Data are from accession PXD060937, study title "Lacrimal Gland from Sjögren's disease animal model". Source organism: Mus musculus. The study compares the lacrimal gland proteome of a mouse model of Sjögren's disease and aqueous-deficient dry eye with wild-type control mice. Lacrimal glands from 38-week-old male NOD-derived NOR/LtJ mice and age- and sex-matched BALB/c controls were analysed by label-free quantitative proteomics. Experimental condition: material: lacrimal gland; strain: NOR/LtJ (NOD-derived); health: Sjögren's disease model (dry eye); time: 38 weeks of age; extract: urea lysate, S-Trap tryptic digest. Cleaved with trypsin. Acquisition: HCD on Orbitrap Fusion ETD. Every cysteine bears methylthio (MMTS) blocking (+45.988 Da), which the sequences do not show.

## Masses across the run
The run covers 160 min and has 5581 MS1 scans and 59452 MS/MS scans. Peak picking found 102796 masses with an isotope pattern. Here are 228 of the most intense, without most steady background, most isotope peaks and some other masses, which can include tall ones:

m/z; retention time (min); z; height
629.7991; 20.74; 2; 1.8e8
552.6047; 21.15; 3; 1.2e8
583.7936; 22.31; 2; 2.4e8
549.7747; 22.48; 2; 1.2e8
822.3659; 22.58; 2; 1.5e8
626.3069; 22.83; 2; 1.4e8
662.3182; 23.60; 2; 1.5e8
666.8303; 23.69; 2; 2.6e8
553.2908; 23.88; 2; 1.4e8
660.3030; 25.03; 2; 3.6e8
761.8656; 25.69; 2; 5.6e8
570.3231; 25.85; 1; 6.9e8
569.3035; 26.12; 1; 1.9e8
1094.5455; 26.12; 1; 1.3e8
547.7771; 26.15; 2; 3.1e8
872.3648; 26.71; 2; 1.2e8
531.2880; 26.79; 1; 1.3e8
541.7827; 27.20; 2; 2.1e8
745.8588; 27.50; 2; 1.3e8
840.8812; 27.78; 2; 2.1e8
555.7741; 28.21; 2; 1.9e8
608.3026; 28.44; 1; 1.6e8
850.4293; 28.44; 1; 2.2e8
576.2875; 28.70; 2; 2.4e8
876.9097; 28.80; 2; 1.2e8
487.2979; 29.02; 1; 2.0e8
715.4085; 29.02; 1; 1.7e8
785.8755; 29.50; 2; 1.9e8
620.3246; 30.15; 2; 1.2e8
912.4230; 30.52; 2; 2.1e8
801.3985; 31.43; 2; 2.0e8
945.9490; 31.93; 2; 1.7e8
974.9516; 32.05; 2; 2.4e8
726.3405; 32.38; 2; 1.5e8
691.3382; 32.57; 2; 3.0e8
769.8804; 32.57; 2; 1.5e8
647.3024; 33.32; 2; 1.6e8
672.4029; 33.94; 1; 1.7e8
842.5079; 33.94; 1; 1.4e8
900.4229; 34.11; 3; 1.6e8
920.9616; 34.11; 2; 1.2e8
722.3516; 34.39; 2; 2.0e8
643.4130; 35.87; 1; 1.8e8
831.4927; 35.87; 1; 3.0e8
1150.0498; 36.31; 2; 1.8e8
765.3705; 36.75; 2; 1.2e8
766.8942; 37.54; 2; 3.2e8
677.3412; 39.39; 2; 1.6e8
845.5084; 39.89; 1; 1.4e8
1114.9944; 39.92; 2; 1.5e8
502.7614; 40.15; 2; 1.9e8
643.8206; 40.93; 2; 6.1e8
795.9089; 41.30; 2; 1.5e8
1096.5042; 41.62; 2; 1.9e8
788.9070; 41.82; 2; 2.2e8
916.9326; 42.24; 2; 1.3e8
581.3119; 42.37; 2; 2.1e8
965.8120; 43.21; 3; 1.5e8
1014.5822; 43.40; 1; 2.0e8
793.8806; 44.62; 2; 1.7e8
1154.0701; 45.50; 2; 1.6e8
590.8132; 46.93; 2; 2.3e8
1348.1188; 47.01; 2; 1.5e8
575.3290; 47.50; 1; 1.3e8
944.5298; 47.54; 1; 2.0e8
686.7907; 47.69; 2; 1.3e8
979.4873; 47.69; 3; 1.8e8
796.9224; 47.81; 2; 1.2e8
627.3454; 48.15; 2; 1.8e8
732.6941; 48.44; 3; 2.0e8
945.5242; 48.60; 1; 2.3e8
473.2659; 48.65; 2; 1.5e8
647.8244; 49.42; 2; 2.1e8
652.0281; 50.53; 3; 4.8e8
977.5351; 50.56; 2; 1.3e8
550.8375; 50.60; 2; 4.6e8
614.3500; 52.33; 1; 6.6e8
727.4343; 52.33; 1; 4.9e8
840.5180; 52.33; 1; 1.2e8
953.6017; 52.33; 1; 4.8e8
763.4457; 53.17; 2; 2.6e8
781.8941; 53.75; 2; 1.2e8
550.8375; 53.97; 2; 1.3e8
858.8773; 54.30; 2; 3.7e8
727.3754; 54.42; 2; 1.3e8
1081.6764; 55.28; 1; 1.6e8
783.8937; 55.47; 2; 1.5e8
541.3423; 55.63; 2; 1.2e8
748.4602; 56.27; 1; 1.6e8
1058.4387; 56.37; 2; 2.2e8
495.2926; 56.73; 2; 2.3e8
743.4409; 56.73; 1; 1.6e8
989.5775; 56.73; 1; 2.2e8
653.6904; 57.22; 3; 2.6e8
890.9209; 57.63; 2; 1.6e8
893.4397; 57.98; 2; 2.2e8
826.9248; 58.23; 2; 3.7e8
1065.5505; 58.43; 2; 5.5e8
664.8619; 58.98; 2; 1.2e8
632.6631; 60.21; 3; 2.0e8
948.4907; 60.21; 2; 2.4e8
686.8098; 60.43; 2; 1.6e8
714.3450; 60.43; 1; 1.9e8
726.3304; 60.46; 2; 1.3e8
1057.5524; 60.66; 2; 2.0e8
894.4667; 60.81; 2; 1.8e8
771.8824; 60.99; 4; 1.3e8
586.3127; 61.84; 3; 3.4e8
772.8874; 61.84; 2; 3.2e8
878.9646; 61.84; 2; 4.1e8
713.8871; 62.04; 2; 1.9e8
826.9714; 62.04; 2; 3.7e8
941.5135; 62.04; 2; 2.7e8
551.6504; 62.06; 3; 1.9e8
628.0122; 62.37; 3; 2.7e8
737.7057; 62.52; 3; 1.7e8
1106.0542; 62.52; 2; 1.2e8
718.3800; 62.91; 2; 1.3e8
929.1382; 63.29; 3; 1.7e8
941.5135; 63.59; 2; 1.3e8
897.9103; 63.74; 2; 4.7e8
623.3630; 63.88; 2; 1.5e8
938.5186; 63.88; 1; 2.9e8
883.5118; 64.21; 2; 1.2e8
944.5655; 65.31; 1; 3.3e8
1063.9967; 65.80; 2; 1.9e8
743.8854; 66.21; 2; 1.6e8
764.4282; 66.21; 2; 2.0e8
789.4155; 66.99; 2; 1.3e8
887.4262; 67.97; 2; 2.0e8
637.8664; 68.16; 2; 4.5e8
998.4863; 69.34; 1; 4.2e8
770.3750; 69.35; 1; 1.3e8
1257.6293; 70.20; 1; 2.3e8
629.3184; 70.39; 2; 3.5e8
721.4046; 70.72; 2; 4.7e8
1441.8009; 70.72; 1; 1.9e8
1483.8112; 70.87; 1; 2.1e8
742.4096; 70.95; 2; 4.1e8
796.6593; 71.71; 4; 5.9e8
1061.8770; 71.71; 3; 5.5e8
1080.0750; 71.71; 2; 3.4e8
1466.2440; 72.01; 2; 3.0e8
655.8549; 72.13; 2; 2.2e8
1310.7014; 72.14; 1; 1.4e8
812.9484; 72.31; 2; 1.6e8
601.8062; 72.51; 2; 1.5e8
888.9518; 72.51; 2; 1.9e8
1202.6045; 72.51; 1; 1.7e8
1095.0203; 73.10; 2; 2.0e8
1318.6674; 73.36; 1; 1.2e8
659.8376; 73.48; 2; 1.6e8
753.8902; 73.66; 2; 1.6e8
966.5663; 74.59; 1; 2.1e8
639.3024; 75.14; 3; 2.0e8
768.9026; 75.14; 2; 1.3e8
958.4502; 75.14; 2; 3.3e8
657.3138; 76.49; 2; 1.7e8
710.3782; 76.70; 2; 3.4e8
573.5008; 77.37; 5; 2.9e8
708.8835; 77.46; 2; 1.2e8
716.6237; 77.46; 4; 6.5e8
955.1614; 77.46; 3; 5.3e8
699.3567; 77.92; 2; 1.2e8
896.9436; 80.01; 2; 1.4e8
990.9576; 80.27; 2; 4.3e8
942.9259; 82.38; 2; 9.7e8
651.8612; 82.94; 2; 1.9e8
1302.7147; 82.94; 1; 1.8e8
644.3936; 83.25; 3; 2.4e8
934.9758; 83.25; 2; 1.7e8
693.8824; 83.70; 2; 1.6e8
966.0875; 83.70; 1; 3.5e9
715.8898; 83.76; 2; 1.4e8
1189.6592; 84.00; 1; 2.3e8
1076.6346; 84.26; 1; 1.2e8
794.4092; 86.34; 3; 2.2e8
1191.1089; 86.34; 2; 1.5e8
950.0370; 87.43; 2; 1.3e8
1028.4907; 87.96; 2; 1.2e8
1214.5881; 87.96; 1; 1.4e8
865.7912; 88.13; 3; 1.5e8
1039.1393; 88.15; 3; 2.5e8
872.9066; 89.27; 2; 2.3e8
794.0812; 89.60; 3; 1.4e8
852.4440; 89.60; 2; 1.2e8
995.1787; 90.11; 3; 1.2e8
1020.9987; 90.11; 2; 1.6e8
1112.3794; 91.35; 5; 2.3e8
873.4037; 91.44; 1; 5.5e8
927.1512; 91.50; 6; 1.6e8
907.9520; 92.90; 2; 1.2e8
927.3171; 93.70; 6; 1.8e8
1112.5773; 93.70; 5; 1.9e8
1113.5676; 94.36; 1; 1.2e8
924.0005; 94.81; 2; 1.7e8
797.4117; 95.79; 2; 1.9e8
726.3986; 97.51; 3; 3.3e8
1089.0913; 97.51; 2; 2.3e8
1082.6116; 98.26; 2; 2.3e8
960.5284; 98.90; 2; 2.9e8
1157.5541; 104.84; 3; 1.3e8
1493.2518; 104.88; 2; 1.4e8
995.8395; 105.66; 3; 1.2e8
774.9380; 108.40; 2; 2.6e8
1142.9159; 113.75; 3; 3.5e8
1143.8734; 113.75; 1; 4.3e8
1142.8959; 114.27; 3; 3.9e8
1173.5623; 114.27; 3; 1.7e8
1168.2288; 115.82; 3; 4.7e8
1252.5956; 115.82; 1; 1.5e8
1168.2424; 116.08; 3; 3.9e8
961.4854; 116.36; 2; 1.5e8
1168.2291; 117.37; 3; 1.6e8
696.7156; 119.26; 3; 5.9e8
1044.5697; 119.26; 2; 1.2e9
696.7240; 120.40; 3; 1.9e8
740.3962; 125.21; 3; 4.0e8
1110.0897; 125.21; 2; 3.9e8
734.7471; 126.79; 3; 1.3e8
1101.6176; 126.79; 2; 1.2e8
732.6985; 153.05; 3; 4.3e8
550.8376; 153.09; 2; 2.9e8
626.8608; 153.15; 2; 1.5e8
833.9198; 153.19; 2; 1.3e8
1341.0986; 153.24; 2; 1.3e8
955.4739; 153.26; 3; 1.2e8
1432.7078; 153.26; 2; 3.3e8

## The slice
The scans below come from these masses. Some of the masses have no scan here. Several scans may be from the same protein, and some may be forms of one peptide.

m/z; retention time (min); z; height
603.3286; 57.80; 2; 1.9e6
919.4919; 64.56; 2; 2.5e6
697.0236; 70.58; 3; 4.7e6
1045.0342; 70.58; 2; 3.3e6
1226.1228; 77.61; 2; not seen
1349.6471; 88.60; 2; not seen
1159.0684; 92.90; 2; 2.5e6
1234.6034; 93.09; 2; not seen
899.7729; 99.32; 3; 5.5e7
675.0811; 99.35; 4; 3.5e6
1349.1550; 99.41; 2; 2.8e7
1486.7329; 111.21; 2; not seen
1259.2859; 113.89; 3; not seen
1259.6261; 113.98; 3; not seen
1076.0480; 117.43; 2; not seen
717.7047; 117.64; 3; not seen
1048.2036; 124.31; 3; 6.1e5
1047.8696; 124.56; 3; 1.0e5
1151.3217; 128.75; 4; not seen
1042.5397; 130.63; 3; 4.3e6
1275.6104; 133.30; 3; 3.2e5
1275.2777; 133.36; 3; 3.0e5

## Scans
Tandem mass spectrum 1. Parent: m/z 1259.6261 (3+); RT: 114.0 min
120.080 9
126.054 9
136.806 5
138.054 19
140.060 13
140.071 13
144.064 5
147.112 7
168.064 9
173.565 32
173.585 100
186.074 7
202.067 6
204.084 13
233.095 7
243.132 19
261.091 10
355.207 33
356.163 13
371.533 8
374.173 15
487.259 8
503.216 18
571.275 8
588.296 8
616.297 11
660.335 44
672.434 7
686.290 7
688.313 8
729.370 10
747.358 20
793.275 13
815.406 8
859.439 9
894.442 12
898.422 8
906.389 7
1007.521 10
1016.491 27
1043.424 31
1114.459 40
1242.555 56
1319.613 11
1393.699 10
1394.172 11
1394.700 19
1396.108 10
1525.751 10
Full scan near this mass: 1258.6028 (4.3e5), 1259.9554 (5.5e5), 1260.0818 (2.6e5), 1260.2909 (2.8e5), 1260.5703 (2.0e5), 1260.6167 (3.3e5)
Peak labels: 147.112 = y1; 660.335 = y6; 747.358 = y7; 894.442 = y8; 1007.521 = y9; 1394.172 = y24++; 261.091 = b2; 374.173 = b3; 503.216 = b4; 616.297 = b5; 729.370 = y7-H2O; 1016.491 = y17-NH3++; 356.163 = b3-H2O; 233.095 = a2; 487.259 = internal-MLEL; 120.080 = immonium F
First choice: EMLELLEMPASELLQDHQYLWAQLFSPGVEMK as its M+1 isotope [fair] / EMLELLEMPASELLQDHQYLWAQ[Deamidated]LFSPGVEMK [speculative]
Protein: Uncharacterized protein KIAA2013 (Kiaa2013, Q91X21)

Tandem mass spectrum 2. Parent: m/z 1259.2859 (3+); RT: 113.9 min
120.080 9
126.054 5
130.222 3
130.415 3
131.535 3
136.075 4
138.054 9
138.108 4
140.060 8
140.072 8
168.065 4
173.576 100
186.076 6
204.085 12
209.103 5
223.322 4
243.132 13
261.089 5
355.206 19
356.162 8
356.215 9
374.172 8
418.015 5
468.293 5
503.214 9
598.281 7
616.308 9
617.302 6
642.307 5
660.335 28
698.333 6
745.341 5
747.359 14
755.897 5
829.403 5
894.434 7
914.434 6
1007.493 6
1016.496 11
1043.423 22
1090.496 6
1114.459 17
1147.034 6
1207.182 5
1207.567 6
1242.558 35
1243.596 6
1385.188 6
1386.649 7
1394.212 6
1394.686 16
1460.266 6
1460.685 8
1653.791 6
Peak labels: 660.335 = y6; 747.359 = y7; 894.434 = y8; 261.089 = b2; 374.172 = b3; 503.214 = b4; 1385.188 = y24-H2O++; 356.162 = b3-H2O; 598.281 = b5-H2O; 356.215 = internal-LEL; 120.080 = immonium F; 136.075 = immonium Y
First choice: EMLELLEMPASELLQDHQYLWAQLFSPGVEMK [good]
Protein: Uncharacterized protein KIAA2013 (Kiaa2013, Q91X21)

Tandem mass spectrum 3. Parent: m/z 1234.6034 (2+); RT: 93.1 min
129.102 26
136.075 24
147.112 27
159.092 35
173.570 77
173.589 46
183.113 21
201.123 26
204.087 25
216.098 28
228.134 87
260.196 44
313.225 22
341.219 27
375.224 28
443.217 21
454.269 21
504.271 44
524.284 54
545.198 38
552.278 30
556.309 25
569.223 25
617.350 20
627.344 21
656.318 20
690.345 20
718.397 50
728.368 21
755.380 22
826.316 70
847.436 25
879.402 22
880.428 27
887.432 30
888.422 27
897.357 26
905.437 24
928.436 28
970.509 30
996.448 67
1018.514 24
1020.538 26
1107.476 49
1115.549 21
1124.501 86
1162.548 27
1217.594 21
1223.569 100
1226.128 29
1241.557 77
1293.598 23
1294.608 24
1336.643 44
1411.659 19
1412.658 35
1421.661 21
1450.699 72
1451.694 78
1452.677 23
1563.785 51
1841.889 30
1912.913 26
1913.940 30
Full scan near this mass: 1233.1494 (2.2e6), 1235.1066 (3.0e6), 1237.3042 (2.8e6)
Peak labels: 147.112 = y1; 260.196 = y2; 375.224 = y3; 504.271 = y4; 617.350 = y5; 718.397 = y6; 847.436 = y7; 996.448 = y8; 1124.501 = y9; 1223.569 = y10; 1336.643 = y11; 1450.699 = y12; 1563.785 = y13; 1841.889 = y15; 1912.913 = y16; 228.134 = b3; 341.219 = b4; 556.309 = b6; 627.344 = b7; 905.437 = b9; 1018.514 = b10; 129.102 = y1-H2O; 1107.476 = y9-NH3; 887.432 = b9-H2O; 888.422 = b9-NH3; 1115.549 = b11-NH3; 313.225 = a4; 183.113 = internal-LS-H2O; 201.123 = internal-LS; 216.098 = internal-SQ; 136.075 = immonium Y; 1451.694 = y12 M+1
First choice: AGVLSQADYLNLVQCETLEDLK [firm]
Protein: V-type proton ATPase subunit d 1 (Atp6v0d1, P51863)

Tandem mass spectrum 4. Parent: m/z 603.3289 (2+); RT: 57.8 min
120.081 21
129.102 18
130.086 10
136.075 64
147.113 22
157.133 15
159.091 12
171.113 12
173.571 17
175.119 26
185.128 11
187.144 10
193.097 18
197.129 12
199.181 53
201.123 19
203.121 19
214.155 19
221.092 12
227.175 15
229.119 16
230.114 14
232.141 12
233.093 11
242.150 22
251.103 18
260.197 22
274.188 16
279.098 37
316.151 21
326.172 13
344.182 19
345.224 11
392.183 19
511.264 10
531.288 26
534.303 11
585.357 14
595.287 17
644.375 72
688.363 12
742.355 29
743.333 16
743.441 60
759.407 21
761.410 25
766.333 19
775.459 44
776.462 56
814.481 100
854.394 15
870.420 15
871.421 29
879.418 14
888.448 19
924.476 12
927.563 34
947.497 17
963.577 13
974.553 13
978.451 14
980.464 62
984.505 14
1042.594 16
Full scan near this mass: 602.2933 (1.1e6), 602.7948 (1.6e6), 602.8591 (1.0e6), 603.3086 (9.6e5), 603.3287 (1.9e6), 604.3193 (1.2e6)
Peak labels: 175.119 = y1; 274.188 = y2; 531.288 = y4; 644.375 = y5; 743.441 = y6; 814.481 = y7; 927.563 = y8; 1042.594 = y9; 279.098 = b2; 392.183 = b3; 251.103 = a2; 136.075 = immonium Y
First choice: YDIAVIQEVR [firm]
Protein: Deoxyribonuclease-1 (Dnase1, P49183)

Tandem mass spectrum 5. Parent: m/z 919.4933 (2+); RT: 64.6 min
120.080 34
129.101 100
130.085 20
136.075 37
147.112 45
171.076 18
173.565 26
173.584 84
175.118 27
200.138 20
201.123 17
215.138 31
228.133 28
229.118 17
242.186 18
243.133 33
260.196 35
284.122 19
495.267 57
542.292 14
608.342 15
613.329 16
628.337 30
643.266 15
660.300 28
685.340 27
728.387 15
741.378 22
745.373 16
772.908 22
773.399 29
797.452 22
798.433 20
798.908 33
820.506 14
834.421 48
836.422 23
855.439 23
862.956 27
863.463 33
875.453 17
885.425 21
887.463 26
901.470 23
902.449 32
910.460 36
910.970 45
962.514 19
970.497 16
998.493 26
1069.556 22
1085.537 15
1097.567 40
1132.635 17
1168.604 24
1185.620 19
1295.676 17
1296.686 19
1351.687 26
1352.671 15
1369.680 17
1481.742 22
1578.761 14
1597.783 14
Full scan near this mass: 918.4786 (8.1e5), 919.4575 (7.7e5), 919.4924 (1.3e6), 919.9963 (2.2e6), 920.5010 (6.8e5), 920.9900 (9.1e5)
Peak labels: 147.112 = y1; 260.196 = y2; 834.421 = y7; 962.514 = y8; 1132.635 = y10; 1295.676 = y11; 1481.742 = y13; 741.378 = y13++; 243.133 = b2; 875.453 = b8; 129.101 = y1-H2O; 130.085 = y1-NH3; 242.186 = y2-H2O; 215.138 = a2; 910.460 = p-NH3++; 136.075 = immonium Y; 1296.686 = y11 M+1
First choice: ELLGEYGLKPQCTVIK as its M+1 isotope [good]
Protein: Ubiquitin-like protein ISG15 (Isg15, Q64339)

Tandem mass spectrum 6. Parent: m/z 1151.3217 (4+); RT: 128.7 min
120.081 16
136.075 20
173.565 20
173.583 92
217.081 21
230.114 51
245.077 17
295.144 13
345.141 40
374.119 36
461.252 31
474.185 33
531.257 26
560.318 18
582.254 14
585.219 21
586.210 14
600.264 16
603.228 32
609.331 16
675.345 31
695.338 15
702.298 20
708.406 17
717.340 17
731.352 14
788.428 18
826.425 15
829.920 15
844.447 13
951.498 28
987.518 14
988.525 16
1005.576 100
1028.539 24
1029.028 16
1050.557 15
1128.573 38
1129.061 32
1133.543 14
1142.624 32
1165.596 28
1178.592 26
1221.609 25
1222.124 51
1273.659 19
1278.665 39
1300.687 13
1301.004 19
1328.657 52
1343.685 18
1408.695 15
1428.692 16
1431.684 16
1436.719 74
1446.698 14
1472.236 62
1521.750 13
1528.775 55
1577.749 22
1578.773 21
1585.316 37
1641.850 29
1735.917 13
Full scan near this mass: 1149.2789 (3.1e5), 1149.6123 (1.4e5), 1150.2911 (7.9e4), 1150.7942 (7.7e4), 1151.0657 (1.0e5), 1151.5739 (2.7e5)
Peak labels: 461.252 = y3; 560.318 = y4; 675.345 = y5; 788.428 = y6; 951.498 = y7; 1050.557 = y8; 1165.596 = y9; 1328.657 = y10; 1128.573 = y19++; 1472.236 = y26++; 1521.750 = y27++; 295.144 = b2; 120.081 = immonium F; 136.075 = immonium Y
First choice: FFSPYTEVQEFAIVPLHAAPTEAVSEIDALYDVYLDVWQK as its M+1 isotope [tentative] / FFSPYTEVQ[Deamidated]EFAIVPLHAAPTEAVSEIDALYDVYLDVWQK [tentative]
Protein: Deoxyribonuclease-1 (Dnase1, P49183), if the peptide is right
Probably mixed in: TQDEEVGDGTTSVIILAGEMLSVAEHFLEQQMHPTVVISAYR/4 at m/z 1151.07, with 230.114 = b2; 345.141 = b3; 474.185 = b4; 603.228 = b5; 609.331 = y5; 702.298 = b6; 708.406 = y6; 1005.576 = y9; 1142.624 = y10

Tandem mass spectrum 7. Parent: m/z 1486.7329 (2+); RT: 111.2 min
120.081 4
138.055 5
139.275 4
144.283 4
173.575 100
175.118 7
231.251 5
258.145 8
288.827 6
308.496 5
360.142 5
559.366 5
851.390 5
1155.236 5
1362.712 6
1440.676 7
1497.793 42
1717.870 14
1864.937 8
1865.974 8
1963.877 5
Peak labels: 175.118 = y1; 1497.793 = y14; 1717.870 = y16; 1864.937 = y17; 258.145 = b3; 851.390 = b8; 360.142 = internal-PCI; 120.081 = immonium F
First choice: SVAFPCISTGVFGYPNEEAAEVVLASLR [good]
Protein: ADP-ribose glycohydrolase MACROD1 (Macrod1, Q922B1)

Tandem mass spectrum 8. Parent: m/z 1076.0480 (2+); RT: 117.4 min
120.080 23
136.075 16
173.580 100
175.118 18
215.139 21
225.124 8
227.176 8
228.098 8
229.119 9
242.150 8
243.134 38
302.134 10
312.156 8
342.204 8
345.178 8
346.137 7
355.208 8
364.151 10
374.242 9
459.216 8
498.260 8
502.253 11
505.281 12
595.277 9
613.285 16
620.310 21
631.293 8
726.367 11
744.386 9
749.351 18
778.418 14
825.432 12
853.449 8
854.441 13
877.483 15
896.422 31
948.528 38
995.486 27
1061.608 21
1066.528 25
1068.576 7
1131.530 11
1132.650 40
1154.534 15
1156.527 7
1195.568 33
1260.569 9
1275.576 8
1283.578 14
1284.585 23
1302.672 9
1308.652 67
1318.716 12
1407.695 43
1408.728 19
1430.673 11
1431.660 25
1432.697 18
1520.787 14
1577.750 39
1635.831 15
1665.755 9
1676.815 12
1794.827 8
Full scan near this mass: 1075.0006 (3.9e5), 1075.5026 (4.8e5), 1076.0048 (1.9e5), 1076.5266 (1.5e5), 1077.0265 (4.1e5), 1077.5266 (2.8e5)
Peak labels: 374.242 = y3; 505.281 = y4; 620.310 = y5; 749.351 = y6; 896.422 = y7; 995.486 = y8; 1066.528 = y9; 1195.568 = y10; 1308.652 = y11; 1520.787 = y13; 1635.831 = y14; 243.134 = b2; 631.293 = b6; 744.386 = b7; 225.124 = b2-H2O; 312.156 = b3-H2O; 498.260 = b5-H2O; 613.285 = b6-H2O; 726.367 = b7-H2O; 825.432 = b8-H2O; 215.139 = a2; 229.119 = internal-DL; 302.134 = internal-SVD; 342.204 = internal-VIE; 120.080 = immonium F
First choice: ELSSVDLVIEAVFEDMNLK [firm]
Protein: Peroxisomal bifunctional enzyme (Ehhadh, Q9DBM2)

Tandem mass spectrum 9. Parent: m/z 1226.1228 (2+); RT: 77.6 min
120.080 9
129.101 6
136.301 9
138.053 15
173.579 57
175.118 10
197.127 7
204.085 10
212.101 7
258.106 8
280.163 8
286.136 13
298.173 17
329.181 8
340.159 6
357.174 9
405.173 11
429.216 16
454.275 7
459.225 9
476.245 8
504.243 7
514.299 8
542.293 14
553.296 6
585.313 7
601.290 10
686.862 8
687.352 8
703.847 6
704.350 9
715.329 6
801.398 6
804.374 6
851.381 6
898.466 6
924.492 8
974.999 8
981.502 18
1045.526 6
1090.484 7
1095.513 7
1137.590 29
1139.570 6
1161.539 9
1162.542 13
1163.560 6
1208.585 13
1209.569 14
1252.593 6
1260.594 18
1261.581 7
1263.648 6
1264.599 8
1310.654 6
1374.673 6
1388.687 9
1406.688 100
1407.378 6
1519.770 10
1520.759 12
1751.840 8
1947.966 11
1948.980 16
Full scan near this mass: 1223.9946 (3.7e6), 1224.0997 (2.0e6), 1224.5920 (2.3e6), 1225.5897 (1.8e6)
Peak labels: 454.275 = y4; 585.313 = y5; 924.492 = y8; 981.502 = y9; 1137.590 = y11; 1406.688 = y14; 703.847 = y14++; 1519.770 = y15; 1751.840 = y17; 1947.966 = y19; 286.136 = b3; 357.174 = b4; 504.243 = b5; 601.290 = b6; 801.398 = b8; 1045.526 = b10; 129.101 = y1-H2O; 1388.687 = y14-H2O; 476.245 = a5; 258.106 = internal-EGA; 280.163 = internal-PVT-H2O; 298.173 = internal-PVT; 405.173 = internal-EGAF; 542.293 = internal-PVTML; 120.080 = immonium F; 704.350 = y14++ M+1; 1948.980 = y19 M+1
First choice: VEGAFPVTMLPGDGVGPELMHAVK [firm]
Protein: Isocitrate dehydrogenase [NAD] subunit, mitochondrial (Idh3b, Q91VA7)

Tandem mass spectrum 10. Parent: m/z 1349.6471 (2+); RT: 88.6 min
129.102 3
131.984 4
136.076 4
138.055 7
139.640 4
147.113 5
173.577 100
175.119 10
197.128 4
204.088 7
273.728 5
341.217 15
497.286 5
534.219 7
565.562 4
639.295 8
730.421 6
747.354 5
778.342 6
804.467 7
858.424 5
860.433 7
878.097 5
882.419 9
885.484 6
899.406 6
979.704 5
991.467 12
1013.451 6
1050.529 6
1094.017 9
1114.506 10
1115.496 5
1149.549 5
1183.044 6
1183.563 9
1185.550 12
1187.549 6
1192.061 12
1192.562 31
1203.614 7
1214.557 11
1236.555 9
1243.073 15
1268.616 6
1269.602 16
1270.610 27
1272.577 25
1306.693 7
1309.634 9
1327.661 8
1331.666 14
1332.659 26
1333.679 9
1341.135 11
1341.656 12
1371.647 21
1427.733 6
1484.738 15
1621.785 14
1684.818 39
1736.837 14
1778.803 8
Peak labels: 175.119 = y1; 639.295 = y5; 882.419 = y8; 1013.451 = y9; 1114.506 = y10; 1185.550 = y11; 1272.577 = y12; 1371.647 = y13; 1484.738 = y14; 1621.785 = y15; 1736.837 = y16; 1192.061 = y22++; 1214.557 = b11; 1327.661 = b12; 1183.044 = y22-H2O++; 1183.563 = y22-NH3++; 197.128 = b2-H2O; 1309.634 = b12-H2O; 1341.135 = p-NH3++; 534.219 = internal-PTYGD; 136.076 = immonium Y; 1192.562 = y22++ M+1
First choice: LTTPTYGDLN[Deamidated]HLVSATMSGVTTCLR [good]
Protein: Tubulin beta-4B chain (Tubb4b, P68372) (or a close relative)

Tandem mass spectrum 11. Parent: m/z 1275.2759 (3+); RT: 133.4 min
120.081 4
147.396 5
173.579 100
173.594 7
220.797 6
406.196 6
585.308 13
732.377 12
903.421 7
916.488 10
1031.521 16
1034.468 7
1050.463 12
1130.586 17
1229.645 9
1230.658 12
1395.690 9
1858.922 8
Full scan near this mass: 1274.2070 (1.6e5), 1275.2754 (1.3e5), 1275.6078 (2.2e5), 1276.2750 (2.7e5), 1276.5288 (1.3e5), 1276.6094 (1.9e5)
Peak labels: 585.308 = y5; 732.377 = y6; 916.488 = y8; 1031.521 = y9; 1130.586 = y10; 1229.645 = y11; 903.421 = b8; 1034.468 = b9; 406.196 = internal-ELY; 120.081 = immonium F; 1230.658 = y11 M+1
First choice: MDIPFLGEMPPEPM[Oxidation]MVDELYELVVDAIFGFSFK as its M+1 isotope [speculative] / MDIPFLGEMPPEPMM[Oxidation]VDELYELVVDAIFGFSFK as its M+1 isotope [speculative] / MDIPFLGEM[Oxidation]PPEPMMVDELYELVVDAIFGFSFK as its M+1 isotope [speculative] / MDIPFLGEMP[Oxidation]PEPMMVDELYELVVDAIFGFSFK as its M+1 isotope [speculative]
Protein: NAD(P)H-hydrate epimerase (Naxe, Q8K4Z3), if the peptide is right

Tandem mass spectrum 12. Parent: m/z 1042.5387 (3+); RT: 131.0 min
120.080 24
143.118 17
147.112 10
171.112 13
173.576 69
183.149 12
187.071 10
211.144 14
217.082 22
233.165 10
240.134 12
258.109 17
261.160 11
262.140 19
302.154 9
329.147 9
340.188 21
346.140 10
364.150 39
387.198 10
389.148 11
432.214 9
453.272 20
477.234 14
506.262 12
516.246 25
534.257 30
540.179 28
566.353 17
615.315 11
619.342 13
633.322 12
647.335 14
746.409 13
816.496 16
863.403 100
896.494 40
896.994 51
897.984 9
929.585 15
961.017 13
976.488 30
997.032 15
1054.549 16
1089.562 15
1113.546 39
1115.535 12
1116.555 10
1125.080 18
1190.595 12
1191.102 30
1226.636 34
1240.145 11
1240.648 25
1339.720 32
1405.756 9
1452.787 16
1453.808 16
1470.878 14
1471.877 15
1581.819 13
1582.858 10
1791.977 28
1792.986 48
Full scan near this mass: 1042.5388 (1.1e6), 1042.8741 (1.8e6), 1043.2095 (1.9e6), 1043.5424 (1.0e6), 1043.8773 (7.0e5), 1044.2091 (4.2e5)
Peak labels: 147.112 = y1; 262.140 = y2; 540.179 = y4; 863.403 = y7; 976.488 = y8; 1113.546 = y9; 1226.636 = y10; 1339.720 = y11; 1452.787 = y12; 1581.819 = y13; 1791.977 = y15; 896.494 = y15++; 961.017 = y16++; 1089.562 = y19++; 1125.080 = y20++; 1190.595 = y21++; 1240.145 = y22++; 171.112 = b2; 534.257 = b5; 647.335 = b6; 746.409 = b7; 240.134 = b3-H2O; 516.246 = b5-H2O; 1116.555 = b11-H2O; 143.118 = a2; 506.262 = a5; 619.342 = a6; 183.149 = internal-PL-CO; 187.071 = internal-AD; 211.144 = internal-PL; 217.082 = internal-SE; 233.165 = internal-FI-CO; 258.109 = internal-AAD; 261.160 = internal-FI; 302.154 = internal-VMA; 329.147 = internal-AADA; 340.188 = internal-EPL; 346.140 = internal-SEF-H2O; 364.150 = internal-SEF; 389.148 = internal-MAAD; 453.272 = internal-PLEI; 477.234 = internal-ISEF; 566.353 = internal-PLEII; 120.080 = immonium F; 896.994 = y15++ M+1; 1191.102 = y21++ M+1; 1240.648 = y22++ M+1; 1792.986 = y15 M+1
First choice: GISEFIVMAADAEPLEIILHLPLLCEDK [firm]
Protein: NHP2-like protein 1 (Snu13, Q9D0T1)

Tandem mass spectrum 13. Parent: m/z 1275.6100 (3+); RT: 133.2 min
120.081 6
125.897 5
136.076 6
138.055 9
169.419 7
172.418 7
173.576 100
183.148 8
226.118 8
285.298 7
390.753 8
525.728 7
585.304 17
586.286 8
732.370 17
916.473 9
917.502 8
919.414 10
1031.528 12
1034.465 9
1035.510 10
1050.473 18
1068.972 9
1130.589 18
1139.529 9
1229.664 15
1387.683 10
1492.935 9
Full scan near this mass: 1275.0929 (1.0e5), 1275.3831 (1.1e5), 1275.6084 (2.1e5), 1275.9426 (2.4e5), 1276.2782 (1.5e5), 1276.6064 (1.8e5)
Peak labels: 585.304 = y5; 732.370 = y6; 1031.528 = y9; 1130.589 = y10; 1229.664 = y11; 919.414 = b8; 1050.473 = b9; 120.081 = immonium F; 136.076 = immonium Y
First choice: M[Oxidation]DIPFLGEMPPEPMMVDELYELVVDAIFGFSFK as its M+2 isotope [speculative] / MDIP[Oxidation]FLGEMPPEPMMVDELYELVVDAIFGFSFK as its M+2 isotope [speculative] / MDIPFLGEM[Oxidation]PPEPMMVDELYELVVDAIFGFSFK as its M+2 isotope [speculative]
Protein: NAD(P)H-hydrate epimerase (Naxe, Q8K4Z3), if the peptide is right

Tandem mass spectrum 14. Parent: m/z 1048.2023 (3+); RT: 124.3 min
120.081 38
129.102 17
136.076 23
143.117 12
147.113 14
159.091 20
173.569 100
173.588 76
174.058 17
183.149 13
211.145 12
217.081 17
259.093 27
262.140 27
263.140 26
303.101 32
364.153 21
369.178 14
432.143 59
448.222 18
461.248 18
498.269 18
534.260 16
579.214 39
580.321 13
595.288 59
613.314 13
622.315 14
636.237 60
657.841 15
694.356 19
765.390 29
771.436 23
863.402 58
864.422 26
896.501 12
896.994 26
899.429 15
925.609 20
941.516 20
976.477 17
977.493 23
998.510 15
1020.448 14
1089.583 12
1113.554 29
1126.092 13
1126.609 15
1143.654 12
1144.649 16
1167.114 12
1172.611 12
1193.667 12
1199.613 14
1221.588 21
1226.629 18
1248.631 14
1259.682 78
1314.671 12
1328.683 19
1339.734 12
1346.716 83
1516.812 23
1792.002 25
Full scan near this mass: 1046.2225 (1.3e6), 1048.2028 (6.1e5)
Peak labels: 147.113 = y1; 262.140 = y2; 863.402 = y7; 976.477 = y8; 1113.554 = y9; 1226.629 = y10; 1339.734 = y11; 1792.002 = y15; 896.501 = y15++; 1089.583 = y19++; 534.260 = b5; 1221.588 = b12; 129.102 = y1-H2O; 636.237 = y5-NH3; 369.178 = b4-H2O; 143.117 = a2; 364.153 = internal-SEF; 120.081 = immonium F
First choice: GISEFIVM[Oxidation]AADAEPLEIILHLPLLCEDK as its M+1 isotope [good]
Protein: NHP2-like protein 1 (Snu13, Q9D0T1)

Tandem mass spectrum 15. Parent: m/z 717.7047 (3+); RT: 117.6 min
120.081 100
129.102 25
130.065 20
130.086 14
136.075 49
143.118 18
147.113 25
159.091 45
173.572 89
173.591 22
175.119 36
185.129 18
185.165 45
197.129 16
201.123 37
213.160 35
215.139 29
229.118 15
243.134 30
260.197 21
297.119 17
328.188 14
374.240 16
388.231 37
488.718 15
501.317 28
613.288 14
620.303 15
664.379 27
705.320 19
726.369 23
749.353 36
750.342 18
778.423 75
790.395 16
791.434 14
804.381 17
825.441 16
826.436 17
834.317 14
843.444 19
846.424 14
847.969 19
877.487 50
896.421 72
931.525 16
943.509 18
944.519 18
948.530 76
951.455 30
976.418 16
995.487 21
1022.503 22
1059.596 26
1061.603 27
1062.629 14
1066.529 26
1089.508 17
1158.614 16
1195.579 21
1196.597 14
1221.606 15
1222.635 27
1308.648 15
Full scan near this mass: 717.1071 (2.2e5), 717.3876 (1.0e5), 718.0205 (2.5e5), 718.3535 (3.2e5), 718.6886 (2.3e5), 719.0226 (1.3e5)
The same neutral mass as scan 8, at another charge and at about the same time. Recurring here: scan 8's y3, y5, y6, y7, y8, y9, y10 and y11.
Peak labels: 147.113 = y1; 260.197 = y2; 374.240 = y3; 620.303 = y5; 749.353 = y6; 896.421 = y7; 995.487 = y8; 1066.529 = y9; 1195.579 = y10; 1308.648 = y11; 243.134 = b2; 843.444 = b8; 129.102 = y1-H2O; 130.086 = y1-NH3; 613.288 = b6-H2O; 726.369 = b7-H2O; 825.441 = b8-H2O; 215.139 = a2; 328.188 = internal-VDL; 120.081 = immonium F
First choice: ELSSVDLVIEAVFEDMNLK [firm]
Protein: Peroxisomal bifunctional enzyme (Ehhadh, Q9DBM2)
Probably mixed in: EANFEENWAIAVNYLAAAR/3 at m/z 718.02, with 175.119 = y1; 388.231 = y4; 501.317 = y5; 664.379 = y6; 778.423 = y7; 877.487 = y8; 948.530 = y9

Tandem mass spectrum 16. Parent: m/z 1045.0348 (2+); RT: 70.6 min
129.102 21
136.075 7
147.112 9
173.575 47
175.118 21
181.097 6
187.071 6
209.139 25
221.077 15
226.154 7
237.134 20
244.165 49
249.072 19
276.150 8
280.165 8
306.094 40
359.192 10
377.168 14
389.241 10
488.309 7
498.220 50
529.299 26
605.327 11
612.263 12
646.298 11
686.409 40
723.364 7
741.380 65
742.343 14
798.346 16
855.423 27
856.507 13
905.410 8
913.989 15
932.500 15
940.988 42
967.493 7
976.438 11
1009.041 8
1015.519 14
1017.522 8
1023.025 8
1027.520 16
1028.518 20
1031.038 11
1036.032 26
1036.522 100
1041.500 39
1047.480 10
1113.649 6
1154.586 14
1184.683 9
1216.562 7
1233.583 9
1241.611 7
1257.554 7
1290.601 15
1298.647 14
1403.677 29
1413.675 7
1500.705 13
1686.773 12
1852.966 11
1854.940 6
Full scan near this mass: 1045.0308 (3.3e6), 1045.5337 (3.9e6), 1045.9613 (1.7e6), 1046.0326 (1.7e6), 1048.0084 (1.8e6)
Peak labels: 147.112 = y1; 276.150 = y2; 389.241 = y3; 488.309 = y4; 686.409 = y6; 856.507 = y8; 1113.649 = y11; 1184.683 = y12; 1852.966 = y18; 237.134 = b2; 742.343 = b7; 905.410 = b8; 976.438 = b9; 1047.480 = b10; 1233.583 = b12; 1290.601 = b13; 1403.677 = b14; 1500.705 = b15; 129.102 = y1-H2O; 967.493 = y19-H2O++; 209.139 = a2; 1036.032 = p-H2O++; 1036.522 = p-NH3++; 136.075 = immonium Y
First choice: HVGGPMYYAASVGLPTVLEK [good]
Protein: Peroxisomal bifunctional enzyme (Ehhadh, Q9DBM2)
Probably mixed in: CVGVGESDGSIWNPDGIDPK/2 at m/z 1045.96, with 244.165 = y2; 249.072 = b2; 306.094 = b3; 359.192 = y3; 529.299 = y5; 741.380 = y7; 855.423 = y8; 1041.500 = y9; 1154.586 = y10; 1241.611 = y11; 1298.647 = y12; 1413.675 = y13; 1686.773 = y16

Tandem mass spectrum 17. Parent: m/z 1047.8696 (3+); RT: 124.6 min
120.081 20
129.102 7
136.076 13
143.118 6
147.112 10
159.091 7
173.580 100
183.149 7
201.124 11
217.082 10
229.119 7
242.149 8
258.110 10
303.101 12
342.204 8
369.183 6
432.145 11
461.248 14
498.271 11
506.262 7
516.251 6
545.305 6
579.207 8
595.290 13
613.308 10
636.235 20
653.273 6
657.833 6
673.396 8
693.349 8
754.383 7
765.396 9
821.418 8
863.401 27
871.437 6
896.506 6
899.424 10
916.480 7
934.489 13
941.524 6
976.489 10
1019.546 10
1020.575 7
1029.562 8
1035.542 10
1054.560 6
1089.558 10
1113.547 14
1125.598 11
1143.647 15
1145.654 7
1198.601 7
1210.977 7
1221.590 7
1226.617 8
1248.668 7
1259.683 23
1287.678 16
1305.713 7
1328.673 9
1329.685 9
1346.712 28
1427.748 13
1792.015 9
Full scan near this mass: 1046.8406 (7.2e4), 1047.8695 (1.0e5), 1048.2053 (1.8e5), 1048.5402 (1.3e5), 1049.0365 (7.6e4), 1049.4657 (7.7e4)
Relative to scan 12, this peptide measures about 15.99 Da heavier. Recurring here: scan 12's y1, y7, y8, y9, y10, y15++ and y19++. Shifted by that mass, divided by the ion's charge: that scan's y21++ to 1198.601.
Peak labels: 147.112 = y1; 653.273 = y5; 863.401 = y7; 976.489 = y8; 1113.547 = y9; 1226.617 = y10; 896.506 = y15++; 1089.558 = y19++; 1198.601 = y21++; 1221.590 = b12; 129.102 = y1-H2O; 636.235 = y5-NH3; 369.183 = b4-H2O; 516.251 = b5-H2O; 143.118 = a2; 258.110 = internal-AAD; 120.081 = immonium F
First choice: GISEFIVM[Oxidation]AADAEPLEIILHLPLLCEDK [good]
Protein: NHP2-like protein 1 (Snu13, Q9D0T1)

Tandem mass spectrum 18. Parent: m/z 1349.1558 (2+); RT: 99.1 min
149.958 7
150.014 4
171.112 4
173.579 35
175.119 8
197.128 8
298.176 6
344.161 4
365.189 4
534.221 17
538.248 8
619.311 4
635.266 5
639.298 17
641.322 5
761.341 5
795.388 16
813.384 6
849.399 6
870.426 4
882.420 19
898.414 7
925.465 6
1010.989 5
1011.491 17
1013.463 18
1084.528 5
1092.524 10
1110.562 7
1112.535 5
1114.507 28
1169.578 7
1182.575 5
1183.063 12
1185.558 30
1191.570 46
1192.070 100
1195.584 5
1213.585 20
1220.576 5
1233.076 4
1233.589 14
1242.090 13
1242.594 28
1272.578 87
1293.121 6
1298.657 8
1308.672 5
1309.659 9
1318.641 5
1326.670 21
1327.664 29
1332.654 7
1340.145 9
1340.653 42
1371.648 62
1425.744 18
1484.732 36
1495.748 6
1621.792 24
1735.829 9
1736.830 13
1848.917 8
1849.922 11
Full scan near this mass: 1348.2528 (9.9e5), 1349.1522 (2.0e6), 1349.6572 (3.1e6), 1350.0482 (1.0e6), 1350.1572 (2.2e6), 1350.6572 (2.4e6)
Against scan 10, the neutral mass is about 0.98 Da lighter. The peaks in common include scan 10's y8, y9, y10, y11, y12, y13, y14 and y15. Shifted by that mass, divided by the ion's charge: scan 10's b11 to 1213.585, b12 to 1326.670, y16 to 1735.829, y22++ to 1191.570.
Peak labels: 175.119 = y1; 538.248 = y4; 639.298 = y5; 795.388 = y7; 882.420 = y8; 1013.463 = y9; 1114.507 = y10; 1185.558 = y11; 1272.578 = y12; 1371.648 = y13; 1484.732 = y14; 1621.792 = y15; 1735.829 = y16; 1848.917 = y17; 1010.989 = y19++; 1092.524 = y20++; 1191.570 = y22++; 1242.090 = y23++; 849.399 = b8; 1213.585 = b11; 1326.670 = b12; 1425.744 = b13; 1182.575 = y22-H2O++; 1183.063 = y22-NH3++; 1233.076 = y23-H2O++; 1233.589 = y23-NH3++; 197.128 = b2-H2O; 298.176 = b3-H2O; 1195.584 = b11-H2O; 1308.672 = b12-H2O; 1309.659 = b12-NH3; 1495.748 = b14-NH3; 1340.145 = p-H2O++; 1340.653 = p-NH3++; 534.221 = internal-PTYGD; 1192.070 = y22++ M+1; 1242.594 = y23++ M+1; 1327.664 = b12 M+1; 1736.830 = y16 M+1; 1849.922 = y17 M+1
First choice: LTTPTYGDLNHLVSATMSGVTTCLR [firm]
Protein: Tubulin beta-4B chain (Tubb4b, P68372) (or a close relative)

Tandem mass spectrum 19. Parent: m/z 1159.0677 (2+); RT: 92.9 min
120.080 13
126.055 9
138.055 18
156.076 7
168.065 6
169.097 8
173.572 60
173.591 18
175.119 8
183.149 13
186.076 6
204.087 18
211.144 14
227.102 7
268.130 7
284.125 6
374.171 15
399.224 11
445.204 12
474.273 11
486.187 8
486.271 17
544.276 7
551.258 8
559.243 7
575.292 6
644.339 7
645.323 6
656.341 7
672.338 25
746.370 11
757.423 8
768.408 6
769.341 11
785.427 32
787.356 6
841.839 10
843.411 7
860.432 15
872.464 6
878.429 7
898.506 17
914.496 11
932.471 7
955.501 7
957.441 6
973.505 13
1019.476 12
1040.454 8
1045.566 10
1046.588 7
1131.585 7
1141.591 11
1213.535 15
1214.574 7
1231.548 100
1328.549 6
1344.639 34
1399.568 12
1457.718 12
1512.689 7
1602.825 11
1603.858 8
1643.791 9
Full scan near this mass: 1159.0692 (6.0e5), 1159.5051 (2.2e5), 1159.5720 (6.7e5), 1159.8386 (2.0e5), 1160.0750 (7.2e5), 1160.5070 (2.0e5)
Peak labels: 156.076 = y1; 445.204 = y4; 544.276 = y5; 645.323 = y6; 746.370 = y7; 1019.476 = y10; 1231.548 = y12; 1344.639 = y13; 1457.718 = y14; 1643.791 = y15; 399.224 = b4; 860.432 = b7; 973.505 = b8; 1213.535 = y12-H2O; 268.130 = b3-H2O; 656.341 = b6-H2O; 843.411 = b7-NH3; 955.501 = b8-H2O; 486.187 = internal-PDSAD; 486.271 = internal-PIFQ; 120.080 = immonium F
First choice: TSPIFQWLIPDSADTTVTSTH [firm]
Protein: Deoxyribonuclease-1 (Dnase1, P49183)

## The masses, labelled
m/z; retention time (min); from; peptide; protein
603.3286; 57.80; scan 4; YDIAVIQEVR; Dnase1
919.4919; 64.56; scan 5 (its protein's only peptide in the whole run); ELLGEYGLKPQCTVIK as its M+1 isotope; Isg15 (rests on one peptide)
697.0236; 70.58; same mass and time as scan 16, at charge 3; HVGGPMYYAASVGLPTVLEK; Ehhadh
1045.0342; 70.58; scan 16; HVGGPMYYAASVGLPTVLEK; Ehhadh
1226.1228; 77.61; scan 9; VEGAFPVTMLPGDGVGPELMHAVK; Idh3b
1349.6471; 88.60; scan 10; LTTPTYGDLN[Deamidated]HLVSATMSGVTTCLR; Tubb4b (or a close relative)
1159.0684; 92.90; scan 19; TSPIFQWLIPDSADTTVTSTH; Dnase1
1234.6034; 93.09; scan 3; AGVLSQADYLNLVQCETLEDLK; Atp6v0d1
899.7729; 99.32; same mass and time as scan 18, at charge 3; LTTPTYGDLNHLVSATMSGVTTCLR; Tubb4b (or a close relative)
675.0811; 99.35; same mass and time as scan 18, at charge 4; LTTPTYGDLNHLVSATMSGVTTCLR; Tubb4b (or a close relative)
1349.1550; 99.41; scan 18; LTTPTYGDLNHLVSATMSGVTTCLR; Tubb4b (or a close relative)
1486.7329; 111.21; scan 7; SVAFPCISTGVFGYPNEEAAEVVLASLR; Macrod1
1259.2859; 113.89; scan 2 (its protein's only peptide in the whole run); EMLELLEMPASELLQDHQYLWAQLFSPGVEMK; Kiaa2013 (rests on one peptide)
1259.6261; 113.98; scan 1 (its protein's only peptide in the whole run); EMLELLEMPASELLQDHQYLWAQLFSPGVEMK as its M+1 isotope (uncertain); Kiaa2013 (rests on one peptide)
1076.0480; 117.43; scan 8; ELSSVDLVIEAVFEDMNLK; Ehhadh
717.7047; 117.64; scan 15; ELSSVDLVIEAVFEDMNLK; Ehhadh
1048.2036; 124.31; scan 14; GISEFIVM[Oxidation]AADAEPLEIILHLPLLCEDK as its M+1 isotope; Snu13
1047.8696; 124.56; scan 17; GISEFIVM[Oxidation]AADAEPLEIILHLPLLCEDK; Snu13
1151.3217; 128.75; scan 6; FFSPYTEVQEFAIVPLHAAPTEAVSEIDALYDVYLDVWQK as its M+1 isotope (only a guess); Dnase1, if the peptide is right
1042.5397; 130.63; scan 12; GISEFIVMAADAEPLEIILHLPLLCEDK; Snu13
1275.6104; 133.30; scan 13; M[Oxidation]DIPFLGEMPPEPMMVDELYELVVDAIFGFSFK as its M+2 isotope (only a guess); Naxe, if the peptide is right
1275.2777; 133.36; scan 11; MDIPFLGEMPPEPM[Oxidation]MVDELYELVVDAIFGFSFK as its M+1 isotope (only a guess); Naxe, if the peptide is right

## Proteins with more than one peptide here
- Scans 4 and 19: 2 peptides of Deoxyribonuclease-1 (Dnase1, P49183). These scans cover residues 54-63 and 210-230 of its 284 residues. Scan 6 may belong here too.
- Scans 8, 15 and 16: 2 peptides of Peroxisomal bifunctional enzyme (Ehhadh, Q9DBM2). These scans cover residues 366-384 and 654-673 of its 718 residues.